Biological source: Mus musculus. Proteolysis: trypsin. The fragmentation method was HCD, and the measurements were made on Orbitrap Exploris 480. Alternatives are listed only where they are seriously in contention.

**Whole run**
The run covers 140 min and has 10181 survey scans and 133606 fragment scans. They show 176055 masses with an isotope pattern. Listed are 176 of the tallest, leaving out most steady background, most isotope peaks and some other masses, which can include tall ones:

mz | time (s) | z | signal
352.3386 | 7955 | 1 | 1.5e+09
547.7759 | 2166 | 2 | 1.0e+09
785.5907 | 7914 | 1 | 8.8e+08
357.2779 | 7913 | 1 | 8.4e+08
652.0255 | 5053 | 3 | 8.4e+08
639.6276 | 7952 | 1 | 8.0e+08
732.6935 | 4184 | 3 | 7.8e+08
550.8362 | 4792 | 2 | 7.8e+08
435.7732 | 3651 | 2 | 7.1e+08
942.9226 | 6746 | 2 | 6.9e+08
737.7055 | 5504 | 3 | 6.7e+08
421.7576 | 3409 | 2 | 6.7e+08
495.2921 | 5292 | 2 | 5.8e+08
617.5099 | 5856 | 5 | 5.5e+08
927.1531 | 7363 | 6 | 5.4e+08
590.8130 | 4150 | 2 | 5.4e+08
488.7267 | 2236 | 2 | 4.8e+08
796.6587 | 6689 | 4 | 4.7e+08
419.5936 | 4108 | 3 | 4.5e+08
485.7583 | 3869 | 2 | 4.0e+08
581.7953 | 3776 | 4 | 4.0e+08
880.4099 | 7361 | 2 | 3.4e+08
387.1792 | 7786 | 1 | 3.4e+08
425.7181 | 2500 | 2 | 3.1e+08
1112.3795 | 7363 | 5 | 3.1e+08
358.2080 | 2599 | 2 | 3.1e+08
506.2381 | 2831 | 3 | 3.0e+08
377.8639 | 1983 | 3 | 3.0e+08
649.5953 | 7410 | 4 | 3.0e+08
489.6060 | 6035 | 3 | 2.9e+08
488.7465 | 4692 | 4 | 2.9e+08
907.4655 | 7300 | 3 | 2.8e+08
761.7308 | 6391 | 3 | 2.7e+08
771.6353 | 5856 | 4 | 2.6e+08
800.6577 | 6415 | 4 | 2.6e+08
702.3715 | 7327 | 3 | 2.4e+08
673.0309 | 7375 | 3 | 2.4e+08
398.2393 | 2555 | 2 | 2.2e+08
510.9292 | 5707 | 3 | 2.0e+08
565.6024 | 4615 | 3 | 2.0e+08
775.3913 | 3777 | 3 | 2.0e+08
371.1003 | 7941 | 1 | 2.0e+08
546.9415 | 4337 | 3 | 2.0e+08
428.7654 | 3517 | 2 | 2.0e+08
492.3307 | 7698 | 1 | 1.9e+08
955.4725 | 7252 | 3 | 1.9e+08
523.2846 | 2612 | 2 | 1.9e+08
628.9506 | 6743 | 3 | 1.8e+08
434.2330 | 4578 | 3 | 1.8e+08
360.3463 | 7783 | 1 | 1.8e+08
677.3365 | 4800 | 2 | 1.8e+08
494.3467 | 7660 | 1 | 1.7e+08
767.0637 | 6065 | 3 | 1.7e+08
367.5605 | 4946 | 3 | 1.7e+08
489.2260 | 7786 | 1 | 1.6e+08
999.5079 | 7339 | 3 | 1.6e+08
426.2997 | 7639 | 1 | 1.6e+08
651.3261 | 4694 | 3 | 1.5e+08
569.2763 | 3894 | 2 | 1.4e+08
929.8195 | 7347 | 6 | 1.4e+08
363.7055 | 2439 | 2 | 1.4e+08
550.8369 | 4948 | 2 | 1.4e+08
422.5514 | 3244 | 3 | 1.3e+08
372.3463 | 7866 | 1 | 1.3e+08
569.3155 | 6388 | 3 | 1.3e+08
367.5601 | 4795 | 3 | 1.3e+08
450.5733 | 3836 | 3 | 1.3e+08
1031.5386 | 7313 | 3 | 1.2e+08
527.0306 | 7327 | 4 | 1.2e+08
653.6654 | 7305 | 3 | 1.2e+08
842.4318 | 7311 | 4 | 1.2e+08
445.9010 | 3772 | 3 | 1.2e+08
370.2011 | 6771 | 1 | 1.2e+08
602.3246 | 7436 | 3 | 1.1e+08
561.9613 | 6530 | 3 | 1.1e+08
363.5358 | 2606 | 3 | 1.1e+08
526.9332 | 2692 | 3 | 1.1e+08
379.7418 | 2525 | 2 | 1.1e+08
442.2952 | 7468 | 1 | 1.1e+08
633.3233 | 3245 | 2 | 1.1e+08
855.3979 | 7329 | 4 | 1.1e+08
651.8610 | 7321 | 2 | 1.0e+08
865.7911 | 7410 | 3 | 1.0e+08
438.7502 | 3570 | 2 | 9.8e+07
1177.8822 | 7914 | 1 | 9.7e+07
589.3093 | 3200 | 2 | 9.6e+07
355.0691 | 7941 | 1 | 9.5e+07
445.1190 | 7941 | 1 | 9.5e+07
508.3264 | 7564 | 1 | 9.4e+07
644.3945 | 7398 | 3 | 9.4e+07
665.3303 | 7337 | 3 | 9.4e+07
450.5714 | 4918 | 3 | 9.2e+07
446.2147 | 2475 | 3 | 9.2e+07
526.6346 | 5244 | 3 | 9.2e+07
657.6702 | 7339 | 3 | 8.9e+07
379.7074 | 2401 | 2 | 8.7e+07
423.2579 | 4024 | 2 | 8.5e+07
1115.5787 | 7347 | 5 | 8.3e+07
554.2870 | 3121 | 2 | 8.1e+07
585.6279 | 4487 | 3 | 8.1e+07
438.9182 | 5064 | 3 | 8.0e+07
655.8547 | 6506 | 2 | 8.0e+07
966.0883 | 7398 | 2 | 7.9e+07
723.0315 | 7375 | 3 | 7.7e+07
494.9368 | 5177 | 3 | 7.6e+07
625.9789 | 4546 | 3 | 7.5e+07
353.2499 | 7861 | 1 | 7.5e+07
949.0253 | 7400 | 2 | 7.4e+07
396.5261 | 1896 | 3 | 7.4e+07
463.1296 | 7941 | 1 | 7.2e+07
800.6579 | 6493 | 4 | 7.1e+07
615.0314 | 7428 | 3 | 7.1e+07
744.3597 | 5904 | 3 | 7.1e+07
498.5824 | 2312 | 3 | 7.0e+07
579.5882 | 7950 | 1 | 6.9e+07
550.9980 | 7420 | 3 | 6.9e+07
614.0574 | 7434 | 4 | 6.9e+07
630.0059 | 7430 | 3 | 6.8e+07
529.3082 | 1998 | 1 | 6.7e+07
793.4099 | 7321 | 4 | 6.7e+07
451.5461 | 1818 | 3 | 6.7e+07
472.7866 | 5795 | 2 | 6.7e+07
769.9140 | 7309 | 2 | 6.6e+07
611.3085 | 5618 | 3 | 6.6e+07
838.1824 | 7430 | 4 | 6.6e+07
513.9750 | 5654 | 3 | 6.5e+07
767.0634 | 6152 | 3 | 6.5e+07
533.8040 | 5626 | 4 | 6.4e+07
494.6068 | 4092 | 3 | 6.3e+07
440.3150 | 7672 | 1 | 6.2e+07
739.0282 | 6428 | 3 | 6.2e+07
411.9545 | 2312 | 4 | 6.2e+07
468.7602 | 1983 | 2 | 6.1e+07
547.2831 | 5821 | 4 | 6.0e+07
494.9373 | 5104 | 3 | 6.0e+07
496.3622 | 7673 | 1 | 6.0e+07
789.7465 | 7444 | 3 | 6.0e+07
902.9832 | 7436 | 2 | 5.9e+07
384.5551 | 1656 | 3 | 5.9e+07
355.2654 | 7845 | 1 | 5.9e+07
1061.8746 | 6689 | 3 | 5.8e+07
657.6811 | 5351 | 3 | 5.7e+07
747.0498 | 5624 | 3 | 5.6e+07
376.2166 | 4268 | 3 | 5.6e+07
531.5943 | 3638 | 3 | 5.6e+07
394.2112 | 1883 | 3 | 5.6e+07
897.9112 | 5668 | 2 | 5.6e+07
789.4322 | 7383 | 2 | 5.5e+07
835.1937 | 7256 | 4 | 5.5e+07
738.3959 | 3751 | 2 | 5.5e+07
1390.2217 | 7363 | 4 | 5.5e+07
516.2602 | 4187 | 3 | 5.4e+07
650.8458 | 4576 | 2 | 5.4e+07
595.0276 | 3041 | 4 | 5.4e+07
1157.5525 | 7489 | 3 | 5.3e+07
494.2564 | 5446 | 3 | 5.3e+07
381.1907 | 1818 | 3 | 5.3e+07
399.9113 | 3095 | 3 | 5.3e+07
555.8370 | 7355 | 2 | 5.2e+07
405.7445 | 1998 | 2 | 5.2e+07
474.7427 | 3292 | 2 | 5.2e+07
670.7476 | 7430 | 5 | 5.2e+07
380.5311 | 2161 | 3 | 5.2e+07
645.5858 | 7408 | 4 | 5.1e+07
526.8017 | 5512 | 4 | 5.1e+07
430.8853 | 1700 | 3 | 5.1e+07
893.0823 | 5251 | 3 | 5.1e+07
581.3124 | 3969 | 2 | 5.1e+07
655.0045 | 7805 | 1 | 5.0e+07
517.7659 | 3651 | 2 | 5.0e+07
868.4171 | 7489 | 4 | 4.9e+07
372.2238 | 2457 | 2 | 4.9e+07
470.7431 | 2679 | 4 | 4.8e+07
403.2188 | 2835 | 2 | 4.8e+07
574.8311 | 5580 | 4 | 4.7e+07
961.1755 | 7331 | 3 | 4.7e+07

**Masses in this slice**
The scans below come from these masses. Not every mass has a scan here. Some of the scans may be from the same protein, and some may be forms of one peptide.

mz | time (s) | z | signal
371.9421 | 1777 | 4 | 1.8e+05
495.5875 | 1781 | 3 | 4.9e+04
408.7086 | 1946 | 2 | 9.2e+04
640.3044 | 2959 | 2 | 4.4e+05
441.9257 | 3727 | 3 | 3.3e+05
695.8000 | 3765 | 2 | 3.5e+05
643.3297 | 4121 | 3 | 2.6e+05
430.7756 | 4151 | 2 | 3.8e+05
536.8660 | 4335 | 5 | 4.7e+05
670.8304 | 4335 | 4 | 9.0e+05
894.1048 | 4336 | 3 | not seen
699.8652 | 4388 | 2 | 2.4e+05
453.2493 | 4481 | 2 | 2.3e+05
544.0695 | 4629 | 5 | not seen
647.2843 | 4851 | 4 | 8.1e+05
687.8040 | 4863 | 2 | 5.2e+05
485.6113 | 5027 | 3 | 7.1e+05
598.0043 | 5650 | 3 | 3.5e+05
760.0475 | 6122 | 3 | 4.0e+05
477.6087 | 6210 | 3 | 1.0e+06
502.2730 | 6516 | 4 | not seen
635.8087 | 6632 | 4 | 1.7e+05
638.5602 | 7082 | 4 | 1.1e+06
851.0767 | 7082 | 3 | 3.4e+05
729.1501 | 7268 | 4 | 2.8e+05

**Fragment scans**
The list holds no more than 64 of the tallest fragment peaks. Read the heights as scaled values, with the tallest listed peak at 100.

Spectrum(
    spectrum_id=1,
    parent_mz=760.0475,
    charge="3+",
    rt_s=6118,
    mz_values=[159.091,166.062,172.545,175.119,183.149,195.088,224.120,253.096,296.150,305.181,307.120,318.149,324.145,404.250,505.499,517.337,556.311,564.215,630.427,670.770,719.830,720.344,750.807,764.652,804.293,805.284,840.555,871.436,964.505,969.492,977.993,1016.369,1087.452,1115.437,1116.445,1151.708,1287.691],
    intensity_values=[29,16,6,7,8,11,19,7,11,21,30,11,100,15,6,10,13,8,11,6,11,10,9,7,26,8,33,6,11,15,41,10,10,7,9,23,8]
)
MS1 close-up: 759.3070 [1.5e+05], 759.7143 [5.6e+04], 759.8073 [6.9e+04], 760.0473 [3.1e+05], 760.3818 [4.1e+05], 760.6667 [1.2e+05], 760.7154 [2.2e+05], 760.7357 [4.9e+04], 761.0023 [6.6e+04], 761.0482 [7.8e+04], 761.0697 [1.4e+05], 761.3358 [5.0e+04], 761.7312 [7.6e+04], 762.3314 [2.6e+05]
Potential peptides: no reliable match

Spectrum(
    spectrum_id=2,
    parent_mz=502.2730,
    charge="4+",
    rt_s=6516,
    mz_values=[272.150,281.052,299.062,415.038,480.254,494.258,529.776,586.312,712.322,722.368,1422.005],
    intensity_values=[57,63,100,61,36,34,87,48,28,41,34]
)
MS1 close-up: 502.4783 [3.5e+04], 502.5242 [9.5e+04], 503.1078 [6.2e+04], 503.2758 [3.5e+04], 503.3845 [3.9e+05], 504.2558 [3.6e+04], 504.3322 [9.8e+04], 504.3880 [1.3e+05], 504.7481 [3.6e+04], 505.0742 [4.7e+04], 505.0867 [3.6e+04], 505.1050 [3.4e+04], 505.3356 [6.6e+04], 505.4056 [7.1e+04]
Potential peptides: {"HSTQIHSPVAIIELEFGK": "fairly confident"}
From: COMM domain-containing protein 1 (Commd1, Q8K4M5)
Peak annotations:
529.776	b10++
586.312	b11++
722.368	y6
480.254	y4
494.258	b9++

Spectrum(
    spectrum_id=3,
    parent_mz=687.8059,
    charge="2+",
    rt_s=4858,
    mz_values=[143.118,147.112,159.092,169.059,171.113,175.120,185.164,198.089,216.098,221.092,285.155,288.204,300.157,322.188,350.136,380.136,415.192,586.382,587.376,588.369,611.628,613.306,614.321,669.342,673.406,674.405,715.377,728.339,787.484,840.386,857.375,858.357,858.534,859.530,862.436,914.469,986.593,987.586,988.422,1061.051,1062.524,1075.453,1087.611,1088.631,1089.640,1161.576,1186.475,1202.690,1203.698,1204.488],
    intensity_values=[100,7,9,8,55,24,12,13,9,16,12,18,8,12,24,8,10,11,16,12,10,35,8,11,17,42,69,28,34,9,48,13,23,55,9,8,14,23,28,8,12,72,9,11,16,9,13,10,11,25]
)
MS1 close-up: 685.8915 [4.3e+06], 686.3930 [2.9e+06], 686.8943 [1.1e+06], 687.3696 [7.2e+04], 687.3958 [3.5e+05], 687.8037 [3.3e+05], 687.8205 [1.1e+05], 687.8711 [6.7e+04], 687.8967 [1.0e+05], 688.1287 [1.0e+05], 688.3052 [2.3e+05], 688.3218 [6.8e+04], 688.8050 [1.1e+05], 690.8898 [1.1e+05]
Potential peptides: {"GLESMEDYQFR": "confident"}
From: Myeloid cell nuclear differentiation antigen-like protein (Mndal, D0QMC3)
Peak annotations:
143.118	a2
1075.453	y8
171.113	b2
857.375	y6
613.306	y4
728.339	y5
988.422	y7
1204.488	y9
175.120	y1
1186.475	y9-H2O
322.188	y2
300.157	b3

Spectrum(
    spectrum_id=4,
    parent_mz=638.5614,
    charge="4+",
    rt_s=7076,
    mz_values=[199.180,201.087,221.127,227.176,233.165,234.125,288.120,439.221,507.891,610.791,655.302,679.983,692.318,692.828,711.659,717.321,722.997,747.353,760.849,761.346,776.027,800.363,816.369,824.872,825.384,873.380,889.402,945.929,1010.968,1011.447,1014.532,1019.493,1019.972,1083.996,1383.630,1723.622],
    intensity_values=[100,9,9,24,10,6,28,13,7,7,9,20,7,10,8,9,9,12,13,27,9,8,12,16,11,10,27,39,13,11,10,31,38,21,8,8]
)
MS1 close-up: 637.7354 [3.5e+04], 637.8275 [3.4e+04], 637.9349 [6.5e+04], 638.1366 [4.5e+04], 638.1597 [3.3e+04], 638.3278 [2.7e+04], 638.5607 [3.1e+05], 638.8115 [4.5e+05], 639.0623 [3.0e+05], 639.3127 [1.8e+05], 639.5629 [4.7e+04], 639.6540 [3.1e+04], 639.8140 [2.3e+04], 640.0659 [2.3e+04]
Potential peptides: {"LLSAEFLEQHYDRFFSEYEK": "confident"}
From: Calcium-binding protein 39 (Cab39, Q06138)
Peak annotations:
199.180	a2
945.929	y14++
288.120	internal-SAE
889.402	y13++
227.176	b2
1083.996	y16++
679.983	y15+++
824.872	y12++
760.849	y11++
1010.968	y15-NH3++
439.221	y3
816.369	y12-NH3++
1014.532	b9-NH3
722.997	y16+++
655.302	y5
201.087	internal-AE
1383.630	y10
692.318	y10++
610.791	y9++

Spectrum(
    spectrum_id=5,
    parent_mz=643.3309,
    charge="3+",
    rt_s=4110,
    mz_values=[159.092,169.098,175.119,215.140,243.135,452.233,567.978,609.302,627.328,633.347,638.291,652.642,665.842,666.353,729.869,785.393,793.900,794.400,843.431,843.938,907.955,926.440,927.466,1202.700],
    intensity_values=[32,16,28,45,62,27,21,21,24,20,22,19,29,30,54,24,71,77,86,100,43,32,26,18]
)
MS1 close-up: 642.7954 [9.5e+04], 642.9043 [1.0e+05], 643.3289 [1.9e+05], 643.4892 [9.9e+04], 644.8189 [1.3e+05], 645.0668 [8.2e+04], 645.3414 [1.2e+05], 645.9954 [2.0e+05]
Potential peptides: {"LEVQQLQADRDSLQER": "confident"}
From: Nestin (Nes, Q6P5H2)
Peak annotations:
843.938	y14++ isotope
843.431	y14++
794.400	y13++ isotope
793.900	y13++
243.135	b2
729.869	y12++
215.140	a2
907.955	y15++
665.842	y11++
175.119	y1
452.233	y7++
785.393	y13-NH3++
609.302	y10++

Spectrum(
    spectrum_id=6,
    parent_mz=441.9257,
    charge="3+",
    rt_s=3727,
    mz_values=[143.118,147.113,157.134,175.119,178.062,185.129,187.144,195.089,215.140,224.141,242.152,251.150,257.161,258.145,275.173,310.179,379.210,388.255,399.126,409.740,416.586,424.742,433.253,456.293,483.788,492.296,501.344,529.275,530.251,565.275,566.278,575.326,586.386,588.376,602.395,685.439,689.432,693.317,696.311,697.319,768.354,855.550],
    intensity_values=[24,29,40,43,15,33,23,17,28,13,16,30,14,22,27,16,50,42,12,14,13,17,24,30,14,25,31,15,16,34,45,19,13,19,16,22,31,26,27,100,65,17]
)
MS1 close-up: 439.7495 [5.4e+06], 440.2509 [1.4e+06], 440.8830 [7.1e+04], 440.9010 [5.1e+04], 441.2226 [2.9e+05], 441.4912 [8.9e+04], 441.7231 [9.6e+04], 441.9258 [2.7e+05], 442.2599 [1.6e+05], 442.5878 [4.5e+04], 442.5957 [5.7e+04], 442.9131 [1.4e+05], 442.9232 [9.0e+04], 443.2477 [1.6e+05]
Potential peptides: {"LHQLTETLIQK": "confident"}
From: Golgin subfamily A member 5 (Golga5, Q9QYE6)
Peak annotations:
379.210	b3
388.255	y3
501.344	y4
251.150	b2
147.113	y1
275.173	y2
492.296	b4
258.145	y2-NH3
575.326	b5-H2O
602.395	y5
257.161	y2-H2O

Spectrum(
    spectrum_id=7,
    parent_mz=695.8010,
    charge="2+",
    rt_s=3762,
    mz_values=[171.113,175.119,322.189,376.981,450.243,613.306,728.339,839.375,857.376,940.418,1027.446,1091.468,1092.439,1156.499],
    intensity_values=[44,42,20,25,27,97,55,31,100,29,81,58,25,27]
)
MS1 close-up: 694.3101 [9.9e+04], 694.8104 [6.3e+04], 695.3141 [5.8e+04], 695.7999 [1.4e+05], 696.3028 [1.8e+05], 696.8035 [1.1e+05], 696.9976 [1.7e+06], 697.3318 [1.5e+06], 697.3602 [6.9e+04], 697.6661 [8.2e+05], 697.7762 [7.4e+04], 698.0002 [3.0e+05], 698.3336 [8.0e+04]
Relative to scan 3, this peptide measures about 15.99 Da heavier. Shared peaks include scan 3's b2, y1, y2, y4, y5 and y6.
Potential peptides: {"GLESM(ox)EDYQFR": "confident"}
From: Myeloid cell nuclear differentiation antigen-like protein (Mndal, D0QMC3)
Peak annotations:
857.376	y6
613.306	y4
1027.446	y8-CH4SO
728.339	y5
171.113	b2
175.119	y1
839.375	y6-H2O
940.418	y7-CH4SO
450.243	y3
322.189	y2

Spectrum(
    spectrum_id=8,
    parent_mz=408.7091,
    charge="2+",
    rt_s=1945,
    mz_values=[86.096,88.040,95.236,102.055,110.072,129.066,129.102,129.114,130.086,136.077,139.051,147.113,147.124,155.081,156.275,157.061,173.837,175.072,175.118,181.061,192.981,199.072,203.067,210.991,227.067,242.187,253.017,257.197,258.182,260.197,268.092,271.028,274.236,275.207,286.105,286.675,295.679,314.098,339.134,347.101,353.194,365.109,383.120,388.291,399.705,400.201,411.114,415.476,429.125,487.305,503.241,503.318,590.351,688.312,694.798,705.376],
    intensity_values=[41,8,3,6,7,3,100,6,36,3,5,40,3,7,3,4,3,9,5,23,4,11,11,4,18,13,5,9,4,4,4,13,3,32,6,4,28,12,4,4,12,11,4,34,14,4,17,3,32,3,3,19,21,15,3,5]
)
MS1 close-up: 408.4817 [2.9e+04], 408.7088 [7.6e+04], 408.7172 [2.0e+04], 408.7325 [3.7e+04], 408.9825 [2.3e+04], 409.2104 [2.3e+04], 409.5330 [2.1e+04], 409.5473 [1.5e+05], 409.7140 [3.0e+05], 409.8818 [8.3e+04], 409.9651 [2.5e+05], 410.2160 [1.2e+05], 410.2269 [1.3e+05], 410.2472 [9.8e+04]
Potential peptides: {"(pyro)-QDISDKK": "fairly confident"}
From: Calcium-binding protein 39 (Cab39, Q06138)
Peak annotations:
129.102	y1-H2O
86.096	imm(L/I)
147.113	y1
130.086	y1-NH3
275.207	y2
295.679	y5++
590.351	y5
227.067	b2
399.705	precursor-H2O++
353.194	y6++
199.072	a2
257.197	y2-H2O
88.040	imm(D)
705.376	y6
286.675	y5-H2O++
258.182	y2-NH3

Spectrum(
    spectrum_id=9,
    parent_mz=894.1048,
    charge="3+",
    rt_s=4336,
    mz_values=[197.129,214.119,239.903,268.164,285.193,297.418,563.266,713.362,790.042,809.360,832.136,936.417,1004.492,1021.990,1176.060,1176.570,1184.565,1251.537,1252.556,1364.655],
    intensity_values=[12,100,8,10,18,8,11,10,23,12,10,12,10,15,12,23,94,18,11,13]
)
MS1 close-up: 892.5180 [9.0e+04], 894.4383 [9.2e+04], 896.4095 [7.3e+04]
Potential peptides: {"AAAVPVEFKEHHLSEVQNMASEEK": "fairly confident"}
From: Isocitrate dehydrogenase [NAD] subunit, mitochondrial (Idh3b, Q91VA7)
Peak annotations:
214.119	b3
1184.565	y20++
1176.570	y20-NH3++ isotope
1251.537	y11
1021.990	y17++
1364.655	y12
936.417	y8
1176.060	y20-NH3++
197.129	internal-VP
563.266	y5
268.164	internal-AVP

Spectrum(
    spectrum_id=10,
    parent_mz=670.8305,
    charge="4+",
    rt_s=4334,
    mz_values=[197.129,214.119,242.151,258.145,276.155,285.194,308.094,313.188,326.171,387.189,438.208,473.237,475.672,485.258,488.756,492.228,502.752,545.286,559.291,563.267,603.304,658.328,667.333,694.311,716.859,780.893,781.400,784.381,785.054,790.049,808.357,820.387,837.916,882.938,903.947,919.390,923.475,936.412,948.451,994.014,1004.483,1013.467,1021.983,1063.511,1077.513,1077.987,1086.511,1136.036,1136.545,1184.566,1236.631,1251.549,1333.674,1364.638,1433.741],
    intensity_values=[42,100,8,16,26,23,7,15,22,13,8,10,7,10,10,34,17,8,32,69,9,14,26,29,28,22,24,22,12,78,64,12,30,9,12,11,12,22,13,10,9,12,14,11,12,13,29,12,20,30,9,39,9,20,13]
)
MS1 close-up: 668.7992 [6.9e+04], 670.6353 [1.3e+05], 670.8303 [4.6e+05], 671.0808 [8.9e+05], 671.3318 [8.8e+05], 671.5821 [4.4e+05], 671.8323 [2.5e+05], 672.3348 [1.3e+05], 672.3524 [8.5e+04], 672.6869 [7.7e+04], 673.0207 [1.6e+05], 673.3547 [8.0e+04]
The same neutral mass as scan 9, in a different charge state and at about the same time. The peaks in common include scan 9's b3, y5, y8, y11, y12, y17++ and y20++.
Potential peptides: {"AAAVPVEFKEHHLSEVQNMASEEK": "confident"}
From: Isocitrate dehydrogenase [NAD] subunit, mitochondrial (Idh3b, Q91VA7)
Peak annotations:
214.119	b3
790.049	y20+++
563.267	y5
808.357	y7
197.129	internal-VP
1251.549	y11
492.228	y4
1184.566	y20++
1086.511	y18++
694.311	y6
276.155	y2
285.194	a4
936.412	y8
326.171	internal-PVE
1136.545	y19++ isotope
1364.638	y12
258.145	y2-H2O
313.188	b4
1021.983	y17++
387.189	y3-H2O
1077.987	y18-NH3++
948.451	y16++
1136.036	y19++
1077.513	y18-H2O++
1013.467	y17-NH3++
919.390	y8-NH3
994.014	b18++
473.237	internal-PVEF
242.151	internal-AAV

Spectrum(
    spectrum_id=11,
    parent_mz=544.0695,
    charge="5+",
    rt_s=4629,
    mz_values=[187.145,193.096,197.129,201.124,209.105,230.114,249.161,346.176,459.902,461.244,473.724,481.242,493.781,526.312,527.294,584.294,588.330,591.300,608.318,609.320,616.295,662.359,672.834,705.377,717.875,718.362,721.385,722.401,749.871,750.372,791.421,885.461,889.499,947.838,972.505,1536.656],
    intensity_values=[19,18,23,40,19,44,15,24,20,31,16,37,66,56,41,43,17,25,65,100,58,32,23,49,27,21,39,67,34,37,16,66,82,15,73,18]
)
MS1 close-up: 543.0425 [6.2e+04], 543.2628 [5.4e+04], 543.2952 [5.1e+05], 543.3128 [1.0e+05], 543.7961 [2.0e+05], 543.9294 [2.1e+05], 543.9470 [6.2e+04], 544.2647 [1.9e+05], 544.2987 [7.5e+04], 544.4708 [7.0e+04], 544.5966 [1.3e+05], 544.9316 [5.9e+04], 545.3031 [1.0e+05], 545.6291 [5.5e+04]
Potential peptides: no reliable match

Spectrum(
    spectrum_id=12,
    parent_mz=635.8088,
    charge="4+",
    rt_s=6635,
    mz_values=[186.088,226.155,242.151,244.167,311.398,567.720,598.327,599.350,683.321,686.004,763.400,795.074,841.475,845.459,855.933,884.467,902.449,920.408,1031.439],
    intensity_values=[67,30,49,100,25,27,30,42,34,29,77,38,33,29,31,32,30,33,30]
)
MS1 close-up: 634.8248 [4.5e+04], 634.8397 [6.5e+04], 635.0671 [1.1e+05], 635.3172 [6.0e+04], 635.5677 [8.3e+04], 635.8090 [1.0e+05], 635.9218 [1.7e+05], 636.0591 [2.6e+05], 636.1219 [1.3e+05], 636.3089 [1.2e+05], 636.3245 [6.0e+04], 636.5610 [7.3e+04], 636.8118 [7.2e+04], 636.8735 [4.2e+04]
Potential peptides: {"LQEDYDRIQLADWMEDKFPK": "tentative"}
From: Myeloid cell nuclear differentiation antigen-like protein (Mndal, D0QMC3), if the peptide is right
Peak annotations:
244.167	y2
763.400	y6
242.151	b2
920.408	b7
226.155	y2-H2O

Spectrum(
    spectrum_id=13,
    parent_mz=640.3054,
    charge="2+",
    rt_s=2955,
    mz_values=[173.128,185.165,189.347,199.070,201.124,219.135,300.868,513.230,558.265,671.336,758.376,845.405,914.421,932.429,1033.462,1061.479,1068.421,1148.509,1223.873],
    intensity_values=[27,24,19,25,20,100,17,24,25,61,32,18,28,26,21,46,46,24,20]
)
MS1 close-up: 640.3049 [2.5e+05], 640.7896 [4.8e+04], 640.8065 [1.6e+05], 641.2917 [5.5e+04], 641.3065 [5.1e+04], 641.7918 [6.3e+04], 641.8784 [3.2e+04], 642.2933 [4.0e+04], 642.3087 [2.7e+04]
Potential peptides: {"KGQDELSSSESL": "confident"}
From: Myeloid cell nuclear differentiation antigen-like protein (Mndal, D0QMC3) (or a close relative)
Peak annotations:
219.135	y2
671.336	b6
1061.479	b10
758.376	b7
914.421	b9-H2O
932.429	b9
1148.509	b11
201.124	y2-H2O
845.405	b8

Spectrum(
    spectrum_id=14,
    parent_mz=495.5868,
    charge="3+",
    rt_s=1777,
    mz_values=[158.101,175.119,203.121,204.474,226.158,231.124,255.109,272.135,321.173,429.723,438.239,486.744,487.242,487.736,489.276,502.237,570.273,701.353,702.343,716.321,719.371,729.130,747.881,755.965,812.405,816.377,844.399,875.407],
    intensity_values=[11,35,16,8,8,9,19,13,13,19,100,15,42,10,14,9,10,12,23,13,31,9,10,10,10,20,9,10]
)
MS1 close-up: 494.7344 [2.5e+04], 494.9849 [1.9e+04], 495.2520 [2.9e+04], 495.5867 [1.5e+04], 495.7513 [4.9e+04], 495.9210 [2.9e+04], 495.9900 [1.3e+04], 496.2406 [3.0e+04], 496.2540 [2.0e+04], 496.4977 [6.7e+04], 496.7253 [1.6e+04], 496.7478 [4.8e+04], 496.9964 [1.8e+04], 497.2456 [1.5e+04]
Potential peptides: {"RDSELDKHLESR": "fairly confident"}
From: Protein phosphatase 1B (Ppm1b, P36993)
Peak annotations:
175.119	y1
255.109	b2-NH3
716.321	b6
321.173	y5++
272.135	b2

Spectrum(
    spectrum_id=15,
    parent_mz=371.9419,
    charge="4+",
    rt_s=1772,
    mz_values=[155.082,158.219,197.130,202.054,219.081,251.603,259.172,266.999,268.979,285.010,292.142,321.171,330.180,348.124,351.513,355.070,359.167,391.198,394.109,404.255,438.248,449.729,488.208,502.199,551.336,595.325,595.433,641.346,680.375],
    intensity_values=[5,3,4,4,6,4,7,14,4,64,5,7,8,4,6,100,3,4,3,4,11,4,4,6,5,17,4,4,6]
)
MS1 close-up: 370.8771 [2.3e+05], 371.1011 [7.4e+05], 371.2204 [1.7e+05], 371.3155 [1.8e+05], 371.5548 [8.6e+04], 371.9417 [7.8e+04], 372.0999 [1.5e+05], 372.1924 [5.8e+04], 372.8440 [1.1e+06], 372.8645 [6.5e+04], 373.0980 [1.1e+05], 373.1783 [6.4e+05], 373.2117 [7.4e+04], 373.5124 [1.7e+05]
Potential peptides: {"RDSELDKHLESR": "fairly confident"}
From: Protein phosphatase 1B (Ppm1b, P36993)
Peak annotations:
321.171	y5++
292.142	b5-H2O++
488.208	b4
359.167	b3

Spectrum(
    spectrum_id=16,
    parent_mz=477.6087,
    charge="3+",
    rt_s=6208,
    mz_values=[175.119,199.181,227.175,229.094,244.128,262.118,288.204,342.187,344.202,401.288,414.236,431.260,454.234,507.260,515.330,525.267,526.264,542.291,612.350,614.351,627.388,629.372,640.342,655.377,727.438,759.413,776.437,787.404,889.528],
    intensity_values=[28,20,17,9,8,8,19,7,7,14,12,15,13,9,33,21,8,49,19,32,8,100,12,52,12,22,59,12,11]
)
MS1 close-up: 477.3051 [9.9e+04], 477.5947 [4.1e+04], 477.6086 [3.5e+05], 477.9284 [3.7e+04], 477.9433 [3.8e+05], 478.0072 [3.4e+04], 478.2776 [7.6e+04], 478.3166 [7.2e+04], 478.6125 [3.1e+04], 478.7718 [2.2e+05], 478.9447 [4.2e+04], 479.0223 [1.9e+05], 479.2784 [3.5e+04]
Potential peptides: {"KDVAQIFNNILR": "confident"}
From: Calcium-binding protein 39 (Cab39, Q06138)
Peak annotations:
629.372	y5
776.437	y6
655.377	b6
542.291	b5
515.330	y4
175.119	y1
759.413	y6-NH3
525.267	b5-NH3
199.181	internal-IL-CO
612.350	y5-NH3
288.204	y2
227.175	internal-IL
401.288	y3
414.236	b4
889.528	y7
229.094	internal-NN
507.260	b9-NH3++
262.118	internal-FN
244.128	b2

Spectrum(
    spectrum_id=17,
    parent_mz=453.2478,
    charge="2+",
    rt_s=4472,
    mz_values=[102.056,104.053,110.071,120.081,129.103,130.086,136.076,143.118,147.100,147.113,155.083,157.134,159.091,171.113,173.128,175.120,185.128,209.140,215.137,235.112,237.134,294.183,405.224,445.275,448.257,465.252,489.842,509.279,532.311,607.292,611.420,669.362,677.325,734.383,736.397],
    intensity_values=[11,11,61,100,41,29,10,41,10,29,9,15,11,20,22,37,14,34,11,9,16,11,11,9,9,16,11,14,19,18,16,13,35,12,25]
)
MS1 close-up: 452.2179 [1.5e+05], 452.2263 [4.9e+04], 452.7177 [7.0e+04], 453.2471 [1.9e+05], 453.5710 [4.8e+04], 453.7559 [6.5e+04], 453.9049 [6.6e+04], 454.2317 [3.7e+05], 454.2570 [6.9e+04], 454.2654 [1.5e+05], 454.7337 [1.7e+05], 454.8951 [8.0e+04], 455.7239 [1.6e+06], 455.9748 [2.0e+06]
Potential peptides: {"HVIDFFK": "tentative"}
From: RNA-binding protein 12 (Rbm12, Q8R4X3), if the peptide is right
Peak annotations:
120.081	imm(F)
110.071	imm(H)
129.103	y1-H2O
209.140	a2
130.086	y1-NH3
147.113	y1
465.252	b4
237.134	b2
669.362	y5
294.183	y2

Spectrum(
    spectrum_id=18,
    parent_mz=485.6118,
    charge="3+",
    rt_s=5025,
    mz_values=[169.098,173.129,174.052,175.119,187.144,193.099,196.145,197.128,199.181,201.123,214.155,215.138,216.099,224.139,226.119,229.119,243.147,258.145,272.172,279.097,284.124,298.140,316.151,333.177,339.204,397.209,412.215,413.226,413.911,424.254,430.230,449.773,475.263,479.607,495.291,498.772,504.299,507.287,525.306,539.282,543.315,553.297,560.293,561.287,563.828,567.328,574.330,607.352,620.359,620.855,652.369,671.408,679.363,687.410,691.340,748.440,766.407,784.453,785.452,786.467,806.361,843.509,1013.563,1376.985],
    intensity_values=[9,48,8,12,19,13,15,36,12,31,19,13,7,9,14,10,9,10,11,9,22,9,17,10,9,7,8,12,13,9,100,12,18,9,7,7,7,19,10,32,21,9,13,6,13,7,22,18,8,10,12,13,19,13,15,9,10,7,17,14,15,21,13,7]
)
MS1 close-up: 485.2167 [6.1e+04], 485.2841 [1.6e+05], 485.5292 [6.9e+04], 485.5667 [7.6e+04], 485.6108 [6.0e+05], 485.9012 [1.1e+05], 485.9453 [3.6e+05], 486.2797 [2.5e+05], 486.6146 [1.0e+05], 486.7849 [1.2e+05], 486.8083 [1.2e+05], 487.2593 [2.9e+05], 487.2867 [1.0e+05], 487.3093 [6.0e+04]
Potential peptides: {"QLSLDINKLPGEK": "confident"}
From: Bromodomain-containing protein 4 (Brd4, Q9ESU6) (or a close relative)
Peak annotations:
430.230	y4
173.129	internal-LS-CO
539.282	b5-H2O
201.123	internal-LS
284.124	internal-PGE
543.315	y5
507.287	y9++
214.155	a2
785.452	y7
316.151	y3-NH3
1013.563	y9
563.828	y10++
671.408	y6
449.773	y8++
652.369	b6-H2O
766.407	b7-H2O
525.306	y5-H2O
229.119	internal-LD
333.177	y3
258.145	y2-H2O
424.254	b4-H2O
243.147	internal-NK
224.139	b2-H2O
479.607	precursor-H2O+++
412.215	y4-H2O
397.209	internal-LPGE
504.299	b9-H2O++
498.772	y9-NH3++

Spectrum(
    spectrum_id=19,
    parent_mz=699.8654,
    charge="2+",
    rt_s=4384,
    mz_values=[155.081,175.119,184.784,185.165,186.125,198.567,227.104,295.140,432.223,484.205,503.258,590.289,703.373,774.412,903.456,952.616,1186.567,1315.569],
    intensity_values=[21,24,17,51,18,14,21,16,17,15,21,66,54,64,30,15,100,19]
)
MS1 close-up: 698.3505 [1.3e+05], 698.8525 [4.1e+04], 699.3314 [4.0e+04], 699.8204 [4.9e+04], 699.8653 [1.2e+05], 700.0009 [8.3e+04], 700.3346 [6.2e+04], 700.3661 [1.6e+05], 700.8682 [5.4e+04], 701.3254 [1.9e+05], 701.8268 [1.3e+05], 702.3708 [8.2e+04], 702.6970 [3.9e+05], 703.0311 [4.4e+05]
Potential peptides: {"LVGPEEALSAGEAR": "confident"}
From: Multifunctional procollagen lysine hydroxylase and glycosyltransferase LH3 (Plod3, Q9R0E1)
Peak annotations:
1186.567	y12
590.289	y6
774.412	y8
703.373	y7
185.165	a2
903.456	y9
175.119	y1
155.081	internal-GP
227.104	internal-PE
503.258	y5
432.223	y4

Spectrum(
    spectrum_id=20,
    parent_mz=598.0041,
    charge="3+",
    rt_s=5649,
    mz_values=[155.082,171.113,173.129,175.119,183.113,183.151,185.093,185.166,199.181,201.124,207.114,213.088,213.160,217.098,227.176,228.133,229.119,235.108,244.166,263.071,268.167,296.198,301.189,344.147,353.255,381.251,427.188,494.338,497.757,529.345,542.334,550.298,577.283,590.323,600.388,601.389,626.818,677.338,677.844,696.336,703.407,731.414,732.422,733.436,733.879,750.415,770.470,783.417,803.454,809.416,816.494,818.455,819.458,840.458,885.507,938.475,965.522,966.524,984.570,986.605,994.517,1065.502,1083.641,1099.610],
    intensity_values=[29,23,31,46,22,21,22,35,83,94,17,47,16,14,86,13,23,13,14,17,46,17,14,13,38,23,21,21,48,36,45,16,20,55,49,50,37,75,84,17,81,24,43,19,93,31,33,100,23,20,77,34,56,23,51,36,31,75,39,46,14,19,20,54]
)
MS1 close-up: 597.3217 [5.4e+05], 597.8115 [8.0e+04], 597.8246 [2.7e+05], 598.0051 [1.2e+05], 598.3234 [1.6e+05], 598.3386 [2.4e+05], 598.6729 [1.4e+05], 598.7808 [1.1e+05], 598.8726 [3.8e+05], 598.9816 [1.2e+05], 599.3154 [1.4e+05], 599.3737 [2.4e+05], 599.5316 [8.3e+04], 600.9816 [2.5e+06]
Potential peptides: {"LLVITVATAETEGYRR": "fairly confident"}
From: Multifunctional procollagen lysine hydroxylase and glycosyltransferase LH3 (Plod3, Q9R0E1)
Peak annotations:
783.417	y14++
733.879	y13++
227.176	b2
677.844	y12++ isotope
199.181	a2
677.338	y12++
175.119	y1
626.818	y11++
577.283	y10++
1065.502	y9-NH3

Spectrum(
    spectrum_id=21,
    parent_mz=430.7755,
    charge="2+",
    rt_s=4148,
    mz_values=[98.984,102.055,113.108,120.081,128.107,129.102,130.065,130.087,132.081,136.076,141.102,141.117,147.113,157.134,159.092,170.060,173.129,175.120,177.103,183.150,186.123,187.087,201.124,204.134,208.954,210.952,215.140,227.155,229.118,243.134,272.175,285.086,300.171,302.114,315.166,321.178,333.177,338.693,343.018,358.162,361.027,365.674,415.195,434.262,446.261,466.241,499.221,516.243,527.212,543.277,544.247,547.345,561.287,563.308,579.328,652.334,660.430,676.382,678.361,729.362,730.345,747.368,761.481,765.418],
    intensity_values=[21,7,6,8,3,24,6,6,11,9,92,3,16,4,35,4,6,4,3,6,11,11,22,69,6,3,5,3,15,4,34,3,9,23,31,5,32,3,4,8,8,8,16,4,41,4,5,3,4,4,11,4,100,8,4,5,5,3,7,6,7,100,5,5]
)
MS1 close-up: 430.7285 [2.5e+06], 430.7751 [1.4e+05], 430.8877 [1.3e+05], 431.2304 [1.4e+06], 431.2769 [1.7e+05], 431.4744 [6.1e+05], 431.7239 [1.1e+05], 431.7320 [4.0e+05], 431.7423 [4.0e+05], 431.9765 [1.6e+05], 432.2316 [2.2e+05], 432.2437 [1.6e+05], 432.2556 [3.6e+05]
Potential peptides: {"VTLLLSSK": "fairly confident"}
From: RNA-binding protein 12 (Rbm12, Q8R4X3)
Peak annotations:
129.102	y1-H2O
201.124	b2
147.113	y1
130.087	y1-NH3
173.129	a2
761.481	y7
321.178	y3
660.430	y6
547.345	y5
434.262	y4

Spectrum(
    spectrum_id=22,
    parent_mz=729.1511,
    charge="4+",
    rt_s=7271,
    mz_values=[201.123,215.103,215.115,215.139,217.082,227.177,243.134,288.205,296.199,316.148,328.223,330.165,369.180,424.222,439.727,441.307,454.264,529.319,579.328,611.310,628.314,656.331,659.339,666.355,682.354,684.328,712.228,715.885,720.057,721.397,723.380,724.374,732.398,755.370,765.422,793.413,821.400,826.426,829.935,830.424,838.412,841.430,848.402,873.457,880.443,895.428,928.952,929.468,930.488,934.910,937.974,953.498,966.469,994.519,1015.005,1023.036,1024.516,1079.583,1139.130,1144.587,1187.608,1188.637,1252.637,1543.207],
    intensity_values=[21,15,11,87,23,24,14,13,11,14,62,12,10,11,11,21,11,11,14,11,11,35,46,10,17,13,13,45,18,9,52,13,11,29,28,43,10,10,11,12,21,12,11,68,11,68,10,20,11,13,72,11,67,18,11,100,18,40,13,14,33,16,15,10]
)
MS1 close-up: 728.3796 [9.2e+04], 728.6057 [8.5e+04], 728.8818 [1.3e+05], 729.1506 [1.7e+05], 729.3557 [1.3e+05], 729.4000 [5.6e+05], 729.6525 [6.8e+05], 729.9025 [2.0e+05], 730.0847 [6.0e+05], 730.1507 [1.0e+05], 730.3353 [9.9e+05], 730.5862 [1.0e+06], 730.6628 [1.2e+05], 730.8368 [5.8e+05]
Potential peptides: {"TLLLVSELGLESEVLPVRGDHPAAQNR": "confident"}
From: Protoporphyrinogen oxidase (Ppox, P51175)
Peak annotations:
1023.036	y19++
215.139	b2
937.974	y17++
873.457	y16++
328.223	b3
659.339	y12++
715.885	y13++
793.413	y7
1079.583	y20++
1187.608	y22++
765.422	y14++
227.177	internal-LL
217.082	internal-SE
441.307	b4
929.468	y17-NH3++
720.057	y20+++
994.519	y18++
682.354	y19+++
243.134	internal-EL
330.165	internal-SEL
829.935	y15++

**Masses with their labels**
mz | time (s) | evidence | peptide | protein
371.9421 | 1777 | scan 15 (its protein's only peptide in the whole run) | RDSELDKHLESR | Ppm1b (rests on one peptide)
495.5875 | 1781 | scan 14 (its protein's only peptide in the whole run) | RDSELDKHLESR | Ppm1b (rests on one peptide)
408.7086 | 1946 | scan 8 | (pyro)-QDISDKK | Cab39
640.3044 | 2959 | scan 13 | KGQDELSSSESL | Mndal (or a close relative)
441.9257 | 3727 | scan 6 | LHQLTETLIQK | Golga5
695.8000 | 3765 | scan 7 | GLESM(ox)EDYQFR | Mndal
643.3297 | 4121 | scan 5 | LEVQQLQADRDSLQER | Nes
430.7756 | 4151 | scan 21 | VTLLLSSK | Rbm12
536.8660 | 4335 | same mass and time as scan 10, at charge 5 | AAAVPVEFKEHHLSEVQNMASEEK | Idh3b
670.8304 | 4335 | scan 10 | AAAVPVEFKEHHLSEVQNMASEEK | Idh3b
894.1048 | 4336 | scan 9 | AAAVPVEFKEHHLSEVQNMASEEK | Idh3b
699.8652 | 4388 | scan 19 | LVGPEEALSAGEAR | Plod3
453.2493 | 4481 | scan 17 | HVIDFFK (uncertain) | Rbm12, if the peptide is right
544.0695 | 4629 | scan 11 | no label | -
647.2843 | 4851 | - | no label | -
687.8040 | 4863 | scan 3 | GLESMEDYQFR | Mndal
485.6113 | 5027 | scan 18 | QLSLDINKLPGEK | Brd4 (or a close relative)
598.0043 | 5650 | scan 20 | LLVITVATAETEGYRR | Plod3
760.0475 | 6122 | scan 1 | no label | -
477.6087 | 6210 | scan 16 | KDVAQIFNNILR | Cab39
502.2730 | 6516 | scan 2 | HSTQIHSPVAIIELEFGK | Commd1
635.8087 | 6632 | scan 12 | LQEDYDRIQLADWMEDKFPK (uncertain) | Mndal, if the peptide is right
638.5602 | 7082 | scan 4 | LLSAEFLEQHYDRFFSEYEK | Cab39
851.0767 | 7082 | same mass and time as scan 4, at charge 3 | LLSAEFLEQHYDRFFSEYEK | Cab39
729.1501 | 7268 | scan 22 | TLLLVSELGLESEVLPVRGDHPAAQNR | Ppox

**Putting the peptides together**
- Scans 3, 7 and 13: 2 peptides of Myeloid cell nuclear differentiation antigen-like protein (Mndal, D0QMC3). These scans cover residues 12-22 and 103-114 of its 538 residues. 1 of the peptides could also come from a close relative. Scan 12 may belong here too.
- Scans 4, 8 and 16: 3 peptides of Calcium-binding protein 39 (Cab39, Q06138). These scans cover residues 29-35, 96-107 and 197-216 of its 341 residues.
- Scans 19 and 20: 2 peptides of Multifunctional procollagen lysine hydroxylase and glycosyltransferase LH3 (Plod3, Q9R0E1). These scans cover residues 42-57 and 362-375 of its 741 residues.